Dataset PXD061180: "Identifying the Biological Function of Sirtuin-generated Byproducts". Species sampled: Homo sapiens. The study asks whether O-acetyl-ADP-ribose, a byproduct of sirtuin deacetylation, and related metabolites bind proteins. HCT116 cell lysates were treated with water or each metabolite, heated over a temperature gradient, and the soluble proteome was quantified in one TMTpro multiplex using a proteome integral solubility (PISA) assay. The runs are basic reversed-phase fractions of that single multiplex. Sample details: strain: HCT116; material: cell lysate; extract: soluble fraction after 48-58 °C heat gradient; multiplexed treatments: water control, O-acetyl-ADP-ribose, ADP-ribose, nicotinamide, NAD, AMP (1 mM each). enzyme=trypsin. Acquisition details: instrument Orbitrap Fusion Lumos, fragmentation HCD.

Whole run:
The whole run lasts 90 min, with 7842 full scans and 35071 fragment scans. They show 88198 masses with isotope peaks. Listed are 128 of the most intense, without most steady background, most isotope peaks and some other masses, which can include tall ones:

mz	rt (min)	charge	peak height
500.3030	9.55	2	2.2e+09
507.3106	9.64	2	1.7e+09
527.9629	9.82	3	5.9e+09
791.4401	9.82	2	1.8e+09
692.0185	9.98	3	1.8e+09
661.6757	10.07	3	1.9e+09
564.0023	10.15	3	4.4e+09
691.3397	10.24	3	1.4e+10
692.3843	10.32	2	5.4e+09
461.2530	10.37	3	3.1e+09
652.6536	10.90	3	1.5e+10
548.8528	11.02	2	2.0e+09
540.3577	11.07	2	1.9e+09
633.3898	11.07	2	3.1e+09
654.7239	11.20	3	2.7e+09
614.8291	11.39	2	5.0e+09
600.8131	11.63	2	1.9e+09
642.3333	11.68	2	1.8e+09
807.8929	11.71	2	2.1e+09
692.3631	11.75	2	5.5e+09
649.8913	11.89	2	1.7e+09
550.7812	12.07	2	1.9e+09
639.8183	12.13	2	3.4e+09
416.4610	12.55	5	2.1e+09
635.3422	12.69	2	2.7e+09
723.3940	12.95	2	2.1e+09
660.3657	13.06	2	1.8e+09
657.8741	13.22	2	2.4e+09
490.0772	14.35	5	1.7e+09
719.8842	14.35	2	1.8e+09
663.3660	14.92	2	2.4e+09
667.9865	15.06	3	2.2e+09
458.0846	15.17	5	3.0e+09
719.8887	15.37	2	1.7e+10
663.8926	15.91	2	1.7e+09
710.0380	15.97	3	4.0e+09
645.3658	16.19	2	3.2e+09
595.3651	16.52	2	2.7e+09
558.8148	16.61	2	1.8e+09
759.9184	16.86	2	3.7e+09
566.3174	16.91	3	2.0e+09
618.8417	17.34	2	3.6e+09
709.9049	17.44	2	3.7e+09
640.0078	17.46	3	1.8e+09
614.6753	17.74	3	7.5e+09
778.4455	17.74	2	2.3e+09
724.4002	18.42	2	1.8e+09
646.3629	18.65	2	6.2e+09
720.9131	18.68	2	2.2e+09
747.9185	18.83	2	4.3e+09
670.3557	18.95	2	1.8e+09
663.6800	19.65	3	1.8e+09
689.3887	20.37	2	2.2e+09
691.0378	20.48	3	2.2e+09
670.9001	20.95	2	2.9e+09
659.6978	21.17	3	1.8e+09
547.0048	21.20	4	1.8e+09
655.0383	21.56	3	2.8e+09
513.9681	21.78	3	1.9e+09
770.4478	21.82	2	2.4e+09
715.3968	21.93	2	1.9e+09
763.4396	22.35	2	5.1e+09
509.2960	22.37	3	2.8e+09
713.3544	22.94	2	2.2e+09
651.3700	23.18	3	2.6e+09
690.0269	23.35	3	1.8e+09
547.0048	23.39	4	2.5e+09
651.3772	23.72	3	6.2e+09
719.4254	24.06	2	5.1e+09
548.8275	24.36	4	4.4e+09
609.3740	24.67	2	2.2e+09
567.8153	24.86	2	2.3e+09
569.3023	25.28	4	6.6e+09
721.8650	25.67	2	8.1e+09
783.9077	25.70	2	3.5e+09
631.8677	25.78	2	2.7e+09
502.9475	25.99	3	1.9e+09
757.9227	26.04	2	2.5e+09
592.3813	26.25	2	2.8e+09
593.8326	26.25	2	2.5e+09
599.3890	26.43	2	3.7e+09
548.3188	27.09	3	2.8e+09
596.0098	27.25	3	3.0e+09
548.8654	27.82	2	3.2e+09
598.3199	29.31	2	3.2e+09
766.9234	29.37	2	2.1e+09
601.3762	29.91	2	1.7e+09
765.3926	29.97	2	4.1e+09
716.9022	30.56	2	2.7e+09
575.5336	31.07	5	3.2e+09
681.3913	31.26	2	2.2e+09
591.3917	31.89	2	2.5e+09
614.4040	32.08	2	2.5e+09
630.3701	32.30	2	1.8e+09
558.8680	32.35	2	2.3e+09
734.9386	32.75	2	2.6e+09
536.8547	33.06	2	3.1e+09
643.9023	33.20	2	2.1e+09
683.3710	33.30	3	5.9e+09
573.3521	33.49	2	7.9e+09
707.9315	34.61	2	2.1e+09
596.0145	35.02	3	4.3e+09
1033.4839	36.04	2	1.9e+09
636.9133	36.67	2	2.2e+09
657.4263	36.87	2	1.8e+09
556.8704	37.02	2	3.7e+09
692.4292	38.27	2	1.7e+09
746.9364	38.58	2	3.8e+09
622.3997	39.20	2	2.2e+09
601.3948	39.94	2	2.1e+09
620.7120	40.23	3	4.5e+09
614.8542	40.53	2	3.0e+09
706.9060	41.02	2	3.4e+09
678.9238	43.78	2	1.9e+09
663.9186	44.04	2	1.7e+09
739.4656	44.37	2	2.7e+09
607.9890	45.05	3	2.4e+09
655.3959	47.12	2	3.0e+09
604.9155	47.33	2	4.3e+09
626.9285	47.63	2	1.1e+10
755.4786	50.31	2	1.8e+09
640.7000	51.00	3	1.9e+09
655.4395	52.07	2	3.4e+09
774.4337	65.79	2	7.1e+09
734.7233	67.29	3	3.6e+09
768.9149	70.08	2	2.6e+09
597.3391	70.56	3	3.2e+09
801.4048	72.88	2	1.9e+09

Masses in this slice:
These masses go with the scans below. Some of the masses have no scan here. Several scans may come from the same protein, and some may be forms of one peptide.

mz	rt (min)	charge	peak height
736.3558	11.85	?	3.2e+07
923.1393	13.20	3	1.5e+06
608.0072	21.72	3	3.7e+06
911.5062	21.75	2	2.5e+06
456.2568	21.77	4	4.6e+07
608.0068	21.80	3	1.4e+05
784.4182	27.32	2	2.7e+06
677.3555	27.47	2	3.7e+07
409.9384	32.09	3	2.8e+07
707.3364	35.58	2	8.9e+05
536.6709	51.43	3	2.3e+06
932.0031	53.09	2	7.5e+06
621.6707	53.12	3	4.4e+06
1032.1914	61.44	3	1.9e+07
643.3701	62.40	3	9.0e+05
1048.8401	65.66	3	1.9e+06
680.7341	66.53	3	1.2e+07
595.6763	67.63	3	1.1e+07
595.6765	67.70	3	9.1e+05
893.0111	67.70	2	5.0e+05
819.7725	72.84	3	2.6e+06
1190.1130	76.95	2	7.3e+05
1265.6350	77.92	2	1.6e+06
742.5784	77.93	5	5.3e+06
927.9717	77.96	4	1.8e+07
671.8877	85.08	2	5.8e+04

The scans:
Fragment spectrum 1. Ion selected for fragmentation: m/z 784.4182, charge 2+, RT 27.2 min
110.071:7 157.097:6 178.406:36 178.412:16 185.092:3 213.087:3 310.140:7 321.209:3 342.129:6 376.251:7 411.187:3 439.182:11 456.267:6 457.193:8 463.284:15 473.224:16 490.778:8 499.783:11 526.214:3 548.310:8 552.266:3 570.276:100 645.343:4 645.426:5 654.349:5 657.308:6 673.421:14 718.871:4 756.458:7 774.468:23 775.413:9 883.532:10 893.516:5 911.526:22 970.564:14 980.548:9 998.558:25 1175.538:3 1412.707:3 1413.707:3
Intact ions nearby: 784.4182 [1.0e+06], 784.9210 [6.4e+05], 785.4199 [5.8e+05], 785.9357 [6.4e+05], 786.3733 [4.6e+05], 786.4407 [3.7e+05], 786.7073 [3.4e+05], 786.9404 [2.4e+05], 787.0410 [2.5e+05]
Ion assignments: 473.224 (y4) | 570.276 (y5 +P) | 657.308 (y6 +S) | 376.251 (b1 +[TMTpro]-A) | 463.284 (b2 +S) | 673.421 (b4 +PL) | 774.468 (b5 +T) | 911.526 (b6 +H) | 456.267 (b6^2) | 998.558 (b7 +S) | 499.783 (b7^2) | 548.310 (b8^2 +P) | 654.349 (b10^2 +PD) | 718.871 (b11^2 +E) | 552.266 (y5-H2O) | 756.458 (b5-H2O) | 893.516 (b6-H2O) | 980.548 (b7-H2O) | 490.778 (b7-H2O^2) | 645.343 (b10-H2O^2) | 645.426 (a4) | 883.532 (a6) | 970.564 (a7) | 775.413 (p-H2O^2) | 157.097 (int SP-CO) | 185.092 (int SP) | 213.087 (int PD) | 310.140 (int PPD) | 342.129 (int PDE) | 439.182 (int PPDE) | 110.071 (immonium H)
Candidate: [TMTpro]-ASPLTHSPPDEL (99%)

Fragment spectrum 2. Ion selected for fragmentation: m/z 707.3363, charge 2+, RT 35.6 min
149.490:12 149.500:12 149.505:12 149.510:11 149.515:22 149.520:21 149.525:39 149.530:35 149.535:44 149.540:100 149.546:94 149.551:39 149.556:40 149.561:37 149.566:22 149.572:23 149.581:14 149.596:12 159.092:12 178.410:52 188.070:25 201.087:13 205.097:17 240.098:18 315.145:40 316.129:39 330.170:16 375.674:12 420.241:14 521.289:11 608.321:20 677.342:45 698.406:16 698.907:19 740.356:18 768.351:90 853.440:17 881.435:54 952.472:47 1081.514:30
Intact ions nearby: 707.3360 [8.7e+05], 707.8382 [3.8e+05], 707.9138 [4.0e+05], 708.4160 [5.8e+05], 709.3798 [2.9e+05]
Ion assignments: 205.097 (y1 +W) | 420.241 (b1 +[TMTpro]-D) | 521.289 (b2 +T) | 608.321 (b3 +S) | 768.351 (b4 +C[Carbamidomethyl]) | 881.435 (b5 +L) | 952.472 (b6 +A) | 1081.514 (b7 +E) | 315.145 (y2-H2O) | 316.129 (y2-NH3) | 740.356 (a4) | 853.440 (a5) | 159.092 (immonium W)
Candidate: [TMTpro]-DTSC[Carbamidomethyl]LAEQW (99%)

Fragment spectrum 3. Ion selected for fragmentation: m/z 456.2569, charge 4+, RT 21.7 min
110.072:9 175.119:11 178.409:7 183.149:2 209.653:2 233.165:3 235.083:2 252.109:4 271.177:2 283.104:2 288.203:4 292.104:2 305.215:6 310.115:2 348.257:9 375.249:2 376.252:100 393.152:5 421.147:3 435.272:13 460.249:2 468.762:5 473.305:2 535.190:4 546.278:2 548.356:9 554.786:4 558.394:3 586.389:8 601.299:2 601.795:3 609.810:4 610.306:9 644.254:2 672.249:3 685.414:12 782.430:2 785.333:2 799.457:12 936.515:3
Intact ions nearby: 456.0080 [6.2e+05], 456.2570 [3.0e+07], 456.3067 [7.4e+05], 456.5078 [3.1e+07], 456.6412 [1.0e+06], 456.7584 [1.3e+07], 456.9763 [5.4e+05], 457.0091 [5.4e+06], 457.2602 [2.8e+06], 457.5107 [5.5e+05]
Ion assignments: 175.119 (y1 +R) | 288.203 (y2 +I) | 435.272 (y3 +F) | 548.356 (y4 +L) | 685.414 (y5 +H) | 799.457 (y6 +N) | 936.515 (y7 +H) | 468.762 (y7^2) | 554.786 (y9^2 +GD) | 376.252 (b1 +[TMTpro]-A) | 473.305 (b2 +P) | 586.389 (b3 +L) | 271.177 (y2-NH3) | 782.430 (y6-NH3) | 460.249 (y7-NH3^2) | 546.278 (y9-NH3^2) | 609.810 (y10-H2O^2) | 610.306 (y10-NH3^2) | 348.257 (a1) | 558.394 (a3) | 252.109 (int HN) | 310.115 (int GDH) | 110.072 (immonium H) | 305.215 (whole tag)
Candidate: [TMTpro]-APLQGDHNHLFIR (99%)

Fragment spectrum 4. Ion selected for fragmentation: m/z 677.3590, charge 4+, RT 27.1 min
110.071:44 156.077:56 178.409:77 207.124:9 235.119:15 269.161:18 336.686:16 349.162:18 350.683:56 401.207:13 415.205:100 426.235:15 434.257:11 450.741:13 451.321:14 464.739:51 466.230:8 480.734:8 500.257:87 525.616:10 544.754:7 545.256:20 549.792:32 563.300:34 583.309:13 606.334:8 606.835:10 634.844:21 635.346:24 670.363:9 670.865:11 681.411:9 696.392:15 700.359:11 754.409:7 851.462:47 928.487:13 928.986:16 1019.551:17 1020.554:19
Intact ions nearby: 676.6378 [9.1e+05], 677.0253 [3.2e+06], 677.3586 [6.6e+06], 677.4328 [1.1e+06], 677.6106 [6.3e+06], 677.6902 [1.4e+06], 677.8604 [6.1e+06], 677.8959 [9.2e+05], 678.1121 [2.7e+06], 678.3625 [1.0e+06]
Ion assignments: 156.077 (y1 +H) | 269.161 (y2 +I) | 754.409 (y7) | 851.462 (y8 +P) | 426.235 (y8^2) | 1019.551 (y10 +PA) | 434.257 (b1 +[TMTpro]-E) | 563.300 (b2 +E) | 700.359 (b3 +H) | 350.683 (b3^2) | 415.205 (b4^2 +E) | 464.739 (b5^2 +V) | 500.257 (b6^2 +A) | 549.792 (b7^2 +V) | 606.334 (b8^2 +L) | 634.844 (b9^2 +G) | 670.363 (b10^2 +A) | 207.124 (int PH-CO) | 235.119 (int PH) | 349.162 (int PHN) | 583.309 (int PPTSTV) | 110.071 (immonium H) | 606.835 (b8^2 M+1) | 635.346 (b9^2 M+1) | 670.865 (b10^2 M+1) | 1020.554 (y10 M+1)
Candidate: [TMTpro]-EEHEVAVLGAPHNPAPPTSTVIH (99%)

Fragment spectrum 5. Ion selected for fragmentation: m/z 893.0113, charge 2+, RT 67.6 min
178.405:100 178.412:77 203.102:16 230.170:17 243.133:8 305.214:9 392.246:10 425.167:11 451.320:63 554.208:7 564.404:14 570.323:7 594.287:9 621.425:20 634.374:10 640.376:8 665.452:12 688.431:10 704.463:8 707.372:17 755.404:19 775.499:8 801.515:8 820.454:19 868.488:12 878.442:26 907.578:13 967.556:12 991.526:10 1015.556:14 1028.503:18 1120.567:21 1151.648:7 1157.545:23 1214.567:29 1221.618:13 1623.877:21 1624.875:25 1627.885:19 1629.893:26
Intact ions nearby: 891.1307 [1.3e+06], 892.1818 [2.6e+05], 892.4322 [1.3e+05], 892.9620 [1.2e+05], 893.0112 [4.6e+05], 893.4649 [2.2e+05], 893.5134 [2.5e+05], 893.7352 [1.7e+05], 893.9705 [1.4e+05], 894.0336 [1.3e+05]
Ion assignments: 451.320 (y1 +K[TMTpro]) | 564.404 (y2 +L) | 665.452 (y3 +T) | 907.578 (y5 +LE) | 1151.648 (y7 +ED) | 392.246 (b1 +[TMTpro]-S) | 634.374 (b3 +LE) | 878.442 (b5 +ED) | 991.526 (b6 +L) | 1120.567 (b7 +E) | 1221.618 (b8 +T) | 305.214 (whole tag)
Candidate: [TMTpro]-SLEEDLETLK[TMTpro] (99%)

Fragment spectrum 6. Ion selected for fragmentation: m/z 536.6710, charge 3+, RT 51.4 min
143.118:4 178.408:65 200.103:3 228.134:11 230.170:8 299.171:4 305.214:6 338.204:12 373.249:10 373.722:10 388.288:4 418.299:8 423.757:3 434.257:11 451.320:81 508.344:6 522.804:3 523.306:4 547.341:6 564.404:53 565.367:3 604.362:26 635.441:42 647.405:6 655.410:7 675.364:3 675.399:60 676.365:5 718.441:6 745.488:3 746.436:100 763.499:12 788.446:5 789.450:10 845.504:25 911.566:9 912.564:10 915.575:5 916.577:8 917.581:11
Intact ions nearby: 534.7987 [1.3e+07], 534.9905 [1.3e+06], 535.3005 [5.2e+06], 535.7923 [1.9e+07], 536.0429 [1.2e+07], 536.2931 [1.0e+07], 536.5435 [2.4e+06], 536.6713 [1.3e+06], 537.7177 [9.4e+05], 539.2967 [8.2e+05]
Ion assignments: 451.320 (y1 +K[TMTpro]) | 564.404 (y2 +L) | 635.441 (y3 +A) | 763.499 (y4 +Q) | 434.257 (b1 +[TMTpro]-E) | 547.341 (b2 +I) | 604.362 (b3 +G) | 675.399 (b4 +A) | 746.436 (b5 +A) | 845.504 (b6 +V) | 745.488 (y4-H2O) | 916.577 (y6-NH3) | 647.405 (a4) | 718.441 (a5) | 200.103 (int QA) | 228.134 (int VQ) | 299.171 (int AVQ) | 305.214 (whole tag)
Candidate: [TMTpro]-EIGAAVQALK[TMTpro] (99%)

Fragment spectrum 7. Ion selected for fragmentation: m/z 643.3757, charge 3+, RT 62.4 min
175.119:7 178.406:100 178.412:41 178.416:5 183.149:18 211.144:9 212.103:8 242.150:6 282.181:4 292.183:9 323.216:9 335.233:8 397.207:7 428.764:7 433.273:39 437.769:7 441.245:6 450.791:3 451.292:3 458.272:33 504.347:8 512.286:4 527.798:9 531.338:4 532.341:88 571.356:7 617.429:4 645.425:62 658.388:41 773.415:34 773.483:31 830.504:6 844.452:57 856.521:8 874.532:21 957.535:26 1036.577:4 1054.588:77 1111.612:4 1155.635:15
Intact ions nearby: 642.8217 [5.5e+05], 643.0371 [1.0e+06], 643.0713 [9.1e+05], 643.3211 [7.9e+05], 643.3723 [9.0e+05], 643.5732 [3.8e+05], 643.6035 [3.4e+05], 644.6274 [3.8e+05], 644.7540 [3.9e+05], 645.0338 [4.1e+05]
Ion assignments: 175.119 (y1 +R) | 458.272 (y4 +PVS) | 571.356 (y5 +L) | 658.388 (y6 +S) | 773.415 (y7 +D) | 844.452 (y8 +A) | 957.535 (y9 +L) | 1054.588 (y10 +P) | 527.798 (y10^2) | 1155.635 (y11 +T) | 433.273 (b1 +[TMTpro]-Q) | 532.341 (b2 +V) | 645.425 (b3 +I) | 773.483 (b4 +Q) | 874.532 (b5 +T) | 441.245 (y4-NH3) | 1036.577 (y10-H2O) | 856.521 (b5-H2O) | 504.347 (a2) | 617.429 (a3) | 183.149 (int PL-CO) | 211.144 (int PL) | 242.150 (int IQ) | 282.181 (int PLA) | 397.207 (int PLAD)
Candidate: [TMTpro]-QVIQTPLADSLPVSR (99%)

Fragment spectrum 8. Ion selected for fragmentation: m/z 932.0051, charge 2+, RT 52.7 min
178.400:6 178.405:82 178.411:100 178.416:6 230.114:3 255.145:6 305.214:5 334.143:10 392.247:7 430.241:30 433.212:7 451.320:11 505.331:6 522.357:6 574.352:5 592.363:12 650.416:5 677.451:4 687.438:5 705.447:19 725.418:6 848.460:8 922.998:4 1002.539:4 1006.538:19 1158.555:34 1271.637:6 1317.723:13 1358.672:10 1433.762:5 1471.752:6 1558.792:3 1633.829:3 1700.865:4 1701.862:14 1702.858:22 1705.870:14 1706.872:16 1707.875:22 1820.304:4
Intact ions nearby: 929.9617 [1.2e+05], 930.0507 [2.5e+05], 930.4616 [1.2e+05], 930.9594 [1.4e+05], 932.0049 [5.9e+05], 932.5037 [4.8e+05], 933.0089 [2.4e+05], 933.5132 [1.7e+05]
Ion assignments: 430.241 (y4) | 1158.555 (y11) | 1271.637 (y12 +L) | 1358.672 (y13 +S) | 1471.752 (y14 +L) | 392.247 (b1 +[TMTpro]-S) | 505.331 (b2 +L) | 592.363 (b3 +S) | 705.447 (b4 +L) | 1433.762 (b11) | 255.145 (y2-NH3) | 574.352 (b3-H2O) | 687.438 (b4-H2O) | 677.451 (a4) | 922.998 (p-H2O^2) | 305.214 (whole tag)
Candidate: [TMTpro]-SLSLPVC[Carbamidomethyl]SVADSAPR (90%)

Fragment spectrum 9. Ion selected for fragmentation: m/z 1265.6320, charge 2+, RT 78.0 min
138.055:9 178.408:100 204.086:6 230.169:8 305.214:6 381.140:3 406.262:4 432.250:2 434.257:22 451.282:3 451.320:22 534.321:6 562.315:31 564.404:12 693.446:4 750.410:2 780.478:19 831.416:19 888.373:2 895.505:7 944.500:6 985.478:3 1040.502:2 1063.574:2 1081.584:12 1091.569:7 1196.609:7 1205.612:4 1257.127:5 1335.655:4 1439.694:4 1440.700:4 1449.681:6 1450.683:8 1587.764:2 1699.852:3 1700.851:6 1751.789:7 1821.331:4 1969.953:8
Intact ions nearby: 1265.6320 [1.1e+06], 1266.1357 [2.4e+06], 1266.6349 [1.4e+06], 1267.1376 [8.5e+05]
Ion assignments: 451.320 (y1 +K[TMTpro]) | 564.404 (y2 +L) | 693.446 (y3 +E) | 780.478 (y4 +S) | 895.505 (y5 +D) | 1081.584 (y6 +W) | 1196.609 (y7 +D) | 1439.694 (y9 +NE) | 1699.852 (y11 +LF) | 434.257 (b1 +[TMTpro]-E) | 562.315 (b2 +Q) | 831.416 (b5 +PGD) | 944.500 (b6 +L) | 1091.569 (b7 +F) | 1205.612 (b8 +N) | 1449.681 (b10 +ED) | 1063.574 (y6-H2O) | 1040.502 (y15-NH3^2) | 406.262 (a1) | 534.321 (a2) | 1257.127 (p-NH3^2) | 305.214 (whole tag) | 1440.700 (y9 M+1) | 1450.683 (b10 M+1) | 1700.851 (y11 M+1)
Candidate: [TMTpro]-EQPGDLFNEDWDSELK[TMTpro] (99%)

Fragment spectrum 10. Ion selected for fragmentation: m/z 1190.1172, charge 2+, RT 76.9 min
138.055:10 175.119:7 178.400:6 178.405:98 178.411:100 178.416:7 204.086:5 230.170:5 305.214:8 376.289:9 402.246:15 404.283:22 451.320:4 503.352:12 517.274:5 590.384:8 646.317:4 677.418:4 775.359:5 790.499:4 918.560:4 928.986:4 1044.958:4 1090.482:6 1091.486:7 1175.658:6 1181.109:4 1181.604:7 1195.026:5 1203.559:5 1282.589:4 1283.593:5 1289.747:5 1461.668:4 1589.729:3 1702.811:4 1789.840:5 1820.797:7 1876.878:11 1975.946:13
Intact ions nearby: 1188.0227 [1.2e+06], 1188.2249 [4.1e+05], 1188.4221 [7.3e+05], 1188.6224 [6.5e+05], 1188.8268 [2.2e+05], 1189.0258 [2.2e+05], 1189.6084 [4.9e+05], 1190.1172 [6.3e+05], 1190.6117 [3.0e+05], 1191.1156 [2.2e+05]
Ion assignments: 175.119 (y1 +R) | 402.246 (y3 +LN) | 517.274 (y4 +D) | 646.317 (y5 +E) | 775.359 (y6 +E) | 1090.482 (y8 +WE) | 1203.559 (y9 +I) | 1461.668 (y11 +Q[Deamidated]E) | 1589.729 (y12 +Q) | 1702.811 (y13 +L) | 1789.840 (y14 +S) | 1876.878 (y15 +S) | 1975.946 (y16 +V) | 404.283 (b1 +[TMTpro]-V) | 503.352 (b2 +V) | 590.384 (b3 +S) | 677.418 (b4 +S) | 790.499 (b5 +L) | 918.560 (b6 +Q) | 1289.747 (b9 +Q[Deamidated]EI) | 376.289 (a1) | 1181.109 (p-H2O^2) | 1181.604 (p-NH3^2) | 305.214 (whole tag) | 1091.486 (y8 M+1)
Candidate: [TMTpro]-VVSSLQQ[Deamidated]EIWEEEDLNR (60%) or [TMTpro]-VVSSLQQEIWEEEDLNR as its M+1 isotope (30%)

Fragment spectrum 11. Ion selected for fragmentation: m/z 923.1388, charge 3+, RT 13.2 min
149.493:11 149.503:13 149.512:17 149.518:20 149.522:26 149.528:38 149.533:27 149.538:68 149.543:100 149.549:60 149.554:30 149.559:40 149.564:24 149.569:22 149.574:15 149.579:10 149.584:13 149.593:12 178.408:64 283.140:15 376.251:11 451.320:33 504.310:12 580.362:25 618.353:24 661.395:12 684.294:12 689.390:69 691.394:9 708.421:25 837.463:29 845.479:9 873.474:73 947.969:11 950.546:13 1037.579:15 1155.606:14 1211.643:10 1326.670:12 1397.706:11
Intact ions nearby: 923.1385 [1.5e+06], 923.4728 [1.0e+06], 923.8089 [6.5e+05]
Ion assignments: 451.320 (y1 +K[TMTpro]) | 580.362 (y2 +E) | 708.421 (y3 +Q) | 837.463 (y4 +E) | 950.546 (y5 +L) | 1037.579 (y6 +S) | 1211.643 (y8 +SS) | 1326.670 (y9 +D) | 1397.706 (y10 +A) | 947.969 (y15^2) | 376.251 (b1 +[TMTpro]-A) | 504.310 (b2 +Q) | 618.353 (b3 +N) | 689.390 (b4 +A) | 873.474 (b6 +PS) | 1155.606 (b9 +PGQ) | 691.394 (y3-NH3) | 661.395 (a4) | 845.479 (a6) | 283.140 (int NAP)
Candidate: [TMTpro]-AQNAPSPGQSQADSSSLEQEK[TMTpro] (99%)

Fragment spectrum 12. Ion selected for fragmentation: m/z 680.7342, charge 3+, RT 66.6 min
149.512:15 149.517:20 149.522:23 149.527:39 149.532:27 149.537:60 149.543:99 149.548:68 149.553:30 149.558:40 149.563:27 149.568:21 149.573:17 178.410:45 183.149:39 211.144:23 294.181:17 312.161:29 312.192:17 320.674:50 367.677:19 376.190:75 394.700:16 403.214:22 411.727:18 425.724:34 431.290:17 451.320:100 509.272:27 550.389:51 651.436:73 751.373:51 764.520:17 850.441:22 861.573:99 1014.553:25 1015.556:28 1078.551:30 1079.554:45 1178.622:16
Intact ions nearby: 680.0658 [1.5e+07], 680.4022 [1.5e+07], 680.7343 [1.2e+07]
Ion assignments: 451.320 (y1 +K[TMTpro]) | 550.389 (y2 +V) | 651.436 (y3 +T) | 764.520 (y4 +L) | 861.573 (y5 +P) | 431.290 (y5^2) | 509.272 (b2 +[TMTpro]-GM[Oxidation]) | 751.373 (b4 +NQ) | 850.441 (b5 +V) | 1078.551 (b7 +LD) | 1014.553 (b7-CH4SO) | 294.181 (int PLT-H2O) | 312.192 (int PLT) | 1015.556 (b7-CH4SO M+1) | 1079.554 (b7 M+1)
Candidate: [TMTpro]-GM[Oxidation]NQVLDVPLTVK[TMTpro] as its M+2 isotope (99%)

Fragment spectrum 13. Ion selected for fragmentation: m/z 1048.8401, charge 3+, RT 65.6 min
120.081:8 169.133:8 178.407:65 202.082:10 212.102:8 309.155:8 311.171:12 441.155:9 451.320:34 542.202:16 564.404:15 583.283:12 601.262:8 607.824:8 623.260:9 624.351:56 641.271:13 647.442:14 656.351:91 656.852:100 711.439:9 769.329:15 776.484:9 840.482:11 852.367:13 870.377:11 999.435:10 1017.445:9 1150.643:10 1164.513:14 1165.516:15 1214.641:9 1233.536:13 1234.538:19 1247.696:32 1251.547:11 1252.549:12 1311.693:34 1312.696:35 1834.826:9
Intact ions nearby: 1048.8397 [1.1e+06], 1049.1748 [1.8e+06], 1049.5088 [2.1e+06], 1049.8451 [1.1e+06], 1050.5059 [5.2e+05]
Ion assignments: 451.320 (y1 +K[TMTpro]) | 564.404 (y2 +L) | 711.439 (y3 +M[Oxidation]) | 840.482 (y4 +E) | 1214.641 (y7 +PNY) | 607.824 (y7^2) | 1311.693 (y8 +P) | 656.351 (y8^2) | 441.155 (b3 +[Acetyl]-M[Oxidation]NH) | 542.202 (b4 +T) | 641.271 (b5 +V) | 769.329 (b6 +Q) | 870.377 (b7 +T) | 1017.445 (b8 +F) | 1164.513 (b9 +F) | 1251.547 (b10 +S) | 647.442 (y3-CH4SO) | 776.484 (y4-CH4SO) | 1150.643 (y7-CH4SO) | 1247.696 (y8-CH4SO) | 624.351 (y8-CH4SO^2) | 623.260 (b5-H2O) | 852.367 (b7-H2O) | 999.435 (b8-H2O) | 1233.536 (b10-H2O) | 202.082 (int NS) | 212.102 (int PN) | 309.155 (int PPN) | 311.171 (int PVN) | 583.283 (int PVNSGQ) | 601.262 (int PPNYE) | 120.081 (immonium F) | 656.852 (y8^2 M+1) | 1165.516 (b9 M+1) | 1234.538 (b10-H2O M+1) | 1252.549 (b10 M+1) | 1312.696 (y8 M+1)
Candidate: [Acetyl]-M[Oxidation]NHTVQTFFSPVNSGQPPNYEM[Oxidation]LK[TMTpro] (99%)

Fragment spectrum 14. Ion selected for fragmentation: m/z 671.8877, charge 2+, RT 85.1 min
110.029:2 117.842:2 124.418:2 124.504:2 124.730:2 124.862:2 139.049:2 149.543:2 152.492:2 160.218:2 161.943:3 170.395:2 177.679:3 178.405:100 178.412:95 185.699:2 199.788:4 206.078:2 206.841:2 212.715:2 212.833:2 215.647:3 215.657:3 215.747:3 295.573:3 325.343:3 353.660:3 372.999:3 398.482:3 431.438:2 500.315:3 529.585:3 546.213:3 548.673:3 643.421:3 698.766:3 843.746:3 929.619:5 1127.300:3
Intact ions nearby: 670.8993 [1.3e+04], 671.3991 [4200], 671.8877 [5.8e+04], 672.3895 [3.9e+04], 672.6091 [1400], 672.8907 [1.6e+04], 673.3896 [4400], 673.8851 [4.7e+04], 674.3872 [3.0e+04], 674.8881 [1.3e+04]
Ion assignments: none
Candidate: not identified

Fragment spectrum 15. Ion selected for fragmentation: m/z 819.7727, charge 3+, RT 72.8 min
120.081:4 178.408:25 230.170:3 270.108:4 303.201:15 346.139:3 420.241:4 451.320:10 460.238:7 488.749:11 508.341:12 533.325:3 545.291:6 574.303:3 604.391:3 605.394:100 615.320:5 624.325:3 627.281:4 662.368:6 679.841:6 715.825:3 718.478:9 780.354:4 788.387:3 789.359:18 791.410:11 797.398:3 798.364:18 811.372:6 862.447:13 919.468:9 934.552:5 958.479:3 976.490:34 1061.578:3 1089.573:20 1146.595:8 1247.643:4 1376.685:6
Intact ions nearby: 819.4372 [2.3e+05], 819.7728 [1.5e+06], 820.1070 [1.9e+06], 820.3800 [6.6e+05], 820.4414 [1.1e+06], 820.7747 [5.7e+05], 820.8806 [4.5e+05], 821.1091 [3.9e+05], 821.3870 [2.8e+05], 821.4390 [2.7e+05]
Ion assignments: 451.320 (y1 +K[TMTpro]) | 508.341 (y2 +G) | 605.394 (y3 +P) | 303.201 (y3^2) | 718.478 (y4 +L) | 934.552 (y6 +SE) | 420.241 (b1 +[TMTpro]-D) | 533.325 (b2 +L) | 662.368 (b3 +E) | 791.410 (b4 +E) | 862.447 (b5 +A) | 919.468 (b6 +G) | 976.490 (b7 +G) | 1089.573 (b8 +L) | 1146.595 (b9 +G) | 1247.643 (b10 +T) | 1376.685 (b11 +E) | 958.479 (b7-H2O) | 1061.578 (a8) | 120.081 (immonium F)
Candidate: [TMTpro]-DLEEAGGLGTEFSELPGK[TMTpro] (99%)

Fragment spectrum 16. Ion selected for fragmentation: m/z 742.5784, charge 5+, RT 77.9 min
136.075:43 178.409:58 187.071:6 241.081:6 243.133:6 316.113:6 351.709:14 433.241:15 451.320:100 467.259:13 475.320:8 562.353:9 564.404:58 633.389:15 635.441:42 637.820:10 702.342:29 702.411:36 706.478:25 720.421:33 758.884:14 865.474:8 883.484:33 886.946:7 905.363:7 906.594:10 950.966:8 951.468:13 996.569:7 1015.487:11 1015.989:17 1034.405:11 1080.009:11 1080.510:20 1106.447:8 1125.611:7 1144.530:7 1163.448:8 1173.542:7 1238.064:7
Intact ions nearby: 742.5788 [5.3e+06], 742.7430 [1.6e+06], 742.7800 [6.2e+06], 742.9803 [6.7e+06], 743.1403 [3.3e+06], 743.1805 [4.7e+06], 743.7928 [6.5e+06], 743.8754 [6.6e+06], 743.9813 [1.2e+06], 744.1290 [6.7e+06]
Ion assignments: 451.320 (y1 +K[TMTpro]) | 564.404 (y2 +I) | 635.441 (y3 +A) | 706.478 (y4 +A) | 906.594 (y6 +SL) | 475.320 (b2 +[TMTpro]-GL) | 562.353 (b3 +S) | 633.389 (b4 +A) | 720.421 (b5 +S) | 883.484 (b6 +Y) | 996.569 (b7 +L) | 1125.611 (b8 +E) | 950.966 (b14^2) | 1015.487 (b15^2 +E) | 1080.009 (b16^2 +E) | 1144.530 (b17^2 +E) | 702.411 (b5-H2O) | 865.474 (b6-H2O) | 187.071 (int EG) | 243.133 (int LE) | 316.113 (int EEG) | 136.075 (immonium Y) | 951.468 (b14^2 M+1) | 1015.989 (b15^2 M+1) | 1080.510 (b16^2 M+1)
Candidate: [TMTpro]-GLSASYLEPDRYDEEEEGEESISLAAIK[TMTpro] (99%)

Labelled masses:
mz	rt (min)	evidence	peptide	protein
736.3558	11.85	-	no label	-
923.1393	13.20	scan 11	[TMTpro]-AQNAPSPGQSQADSSSLEQEK[TMTpro]	SBF1
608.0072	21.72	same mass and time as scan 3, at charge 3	[TMTpro]-APLQGDHNHLFIR	LEO1
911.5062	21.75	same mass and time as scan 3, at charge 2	[TMTpro]-APLQGDHNHLFIR	LEO1
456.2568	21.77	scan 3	[TMTpro]-APLQGDHNHLFIR	LEO1
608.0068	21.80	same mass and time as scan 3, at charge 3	[TMTpro]-APLQGDHNHLFIR	LEO1
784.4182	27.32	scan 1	[TMTpro]-ASPLTHSPPDEL	CNPY3
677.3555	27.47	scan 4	[TMTpro]-EEHEVAVLGAPHNPAPPTSTVIH	IFITM3
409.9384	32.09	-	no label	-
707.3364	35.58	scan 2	[TMTpro]-DTSC[Carbamidomethyl]LAEQW	CNPY3
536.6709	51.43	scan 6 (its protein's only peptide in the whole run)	[TMTpro]-EIGAAVQALK[TMTpro]	PLEKHA2 (rests on one peptide)
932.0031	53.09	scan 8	[TMTpro]-SLSLPVC[Carbamidomethyl]SVADSAPR	FBXL18
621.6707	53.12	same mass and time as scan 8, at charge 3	[TMTpro]-SLSLPVC[Carbamidomethyl]SVADSAPR	FBXL18
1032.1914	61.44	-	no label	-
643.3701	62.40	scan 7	[TMTpro]-QVIQTPLADSLPVSR	SBF1
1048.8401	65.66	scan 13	[Acetyl]-M[Oxidation]NHTVQTFFSPVNSGQPPNYEM[Oxidation]LK[TMTpro]	IFITM3 (or a close relative)
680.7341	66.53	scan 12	[TMTpro]-GM[Oxidation]NQVLDVPLTVK[TMTpro] as its M+2 isotope	DUS3L
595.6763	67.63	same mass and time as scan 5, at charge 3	[TMTpro]-SLEEDLETLK[TMTpro]	NES
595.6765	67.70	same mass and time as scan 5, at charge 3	[TMTpro]-SLEEDLETLK[TMTpro]	NES
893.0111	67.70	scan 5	[TMTpro]-SLEEDLETLK[TMTpro]	NES
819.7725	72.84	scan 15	[TMTpro]-DLEEAGGLGTEFSELPGK[TMTpro]	NES
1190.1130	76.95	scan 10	[TMTpro]-VVSSLQQ[Deamidated]EIWEEEDLNR (uncertain)	NES
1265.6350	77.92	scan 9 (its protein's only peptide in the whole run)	[TMTpro]-EQPGDLFNEDWDSELK[TMTpro]	COPRS (rests on one peptide)
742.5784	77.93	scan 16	[TMTpro]-GLSASYLEPDRYDEEEEGEESISLAAIK[TMTpro]	LEO1
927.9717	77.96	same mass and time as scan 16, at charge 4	[TMTpro]-GLSASYLEPDRYDEEEEGEESISLAAIK[TMTpro]	LEO1
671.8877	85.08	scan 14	no label	-

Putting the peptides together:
- Scans 1 and 2: 2 peptides of Protein canopy homolog 3 (CNPY3, Q9BT09). These scans cover residues 203-211 and 267-278 of its 278 residues.
- Scans 3 and 16: 2 peptides of RNA polymerase-associated protein LEO1 (LEO1, Q8WVC0). These scans cover residues 462-474 and 564-591 of its 666 residues.
- Scans 4 and 13: 2 peptides of Interferon-induced transmembrane protein 3 (IFITM3, Q01628). These scans cover residues 1-47 of its 133 residues. 1 of the peptides could also come from a close relative.
- Scans 5, 10 and 15: 3 peptides of Nestin (NES, P48681). These scans cover residues 515-531, 578-587 and 1143-1160 of its 1621 residues.
- Scans 7 and 11: 2 peptides of Myotubularin-related protein 5 (SBF1, O95248). These scans cover residues 195-209 and 1224-1244 of its 1868 residues.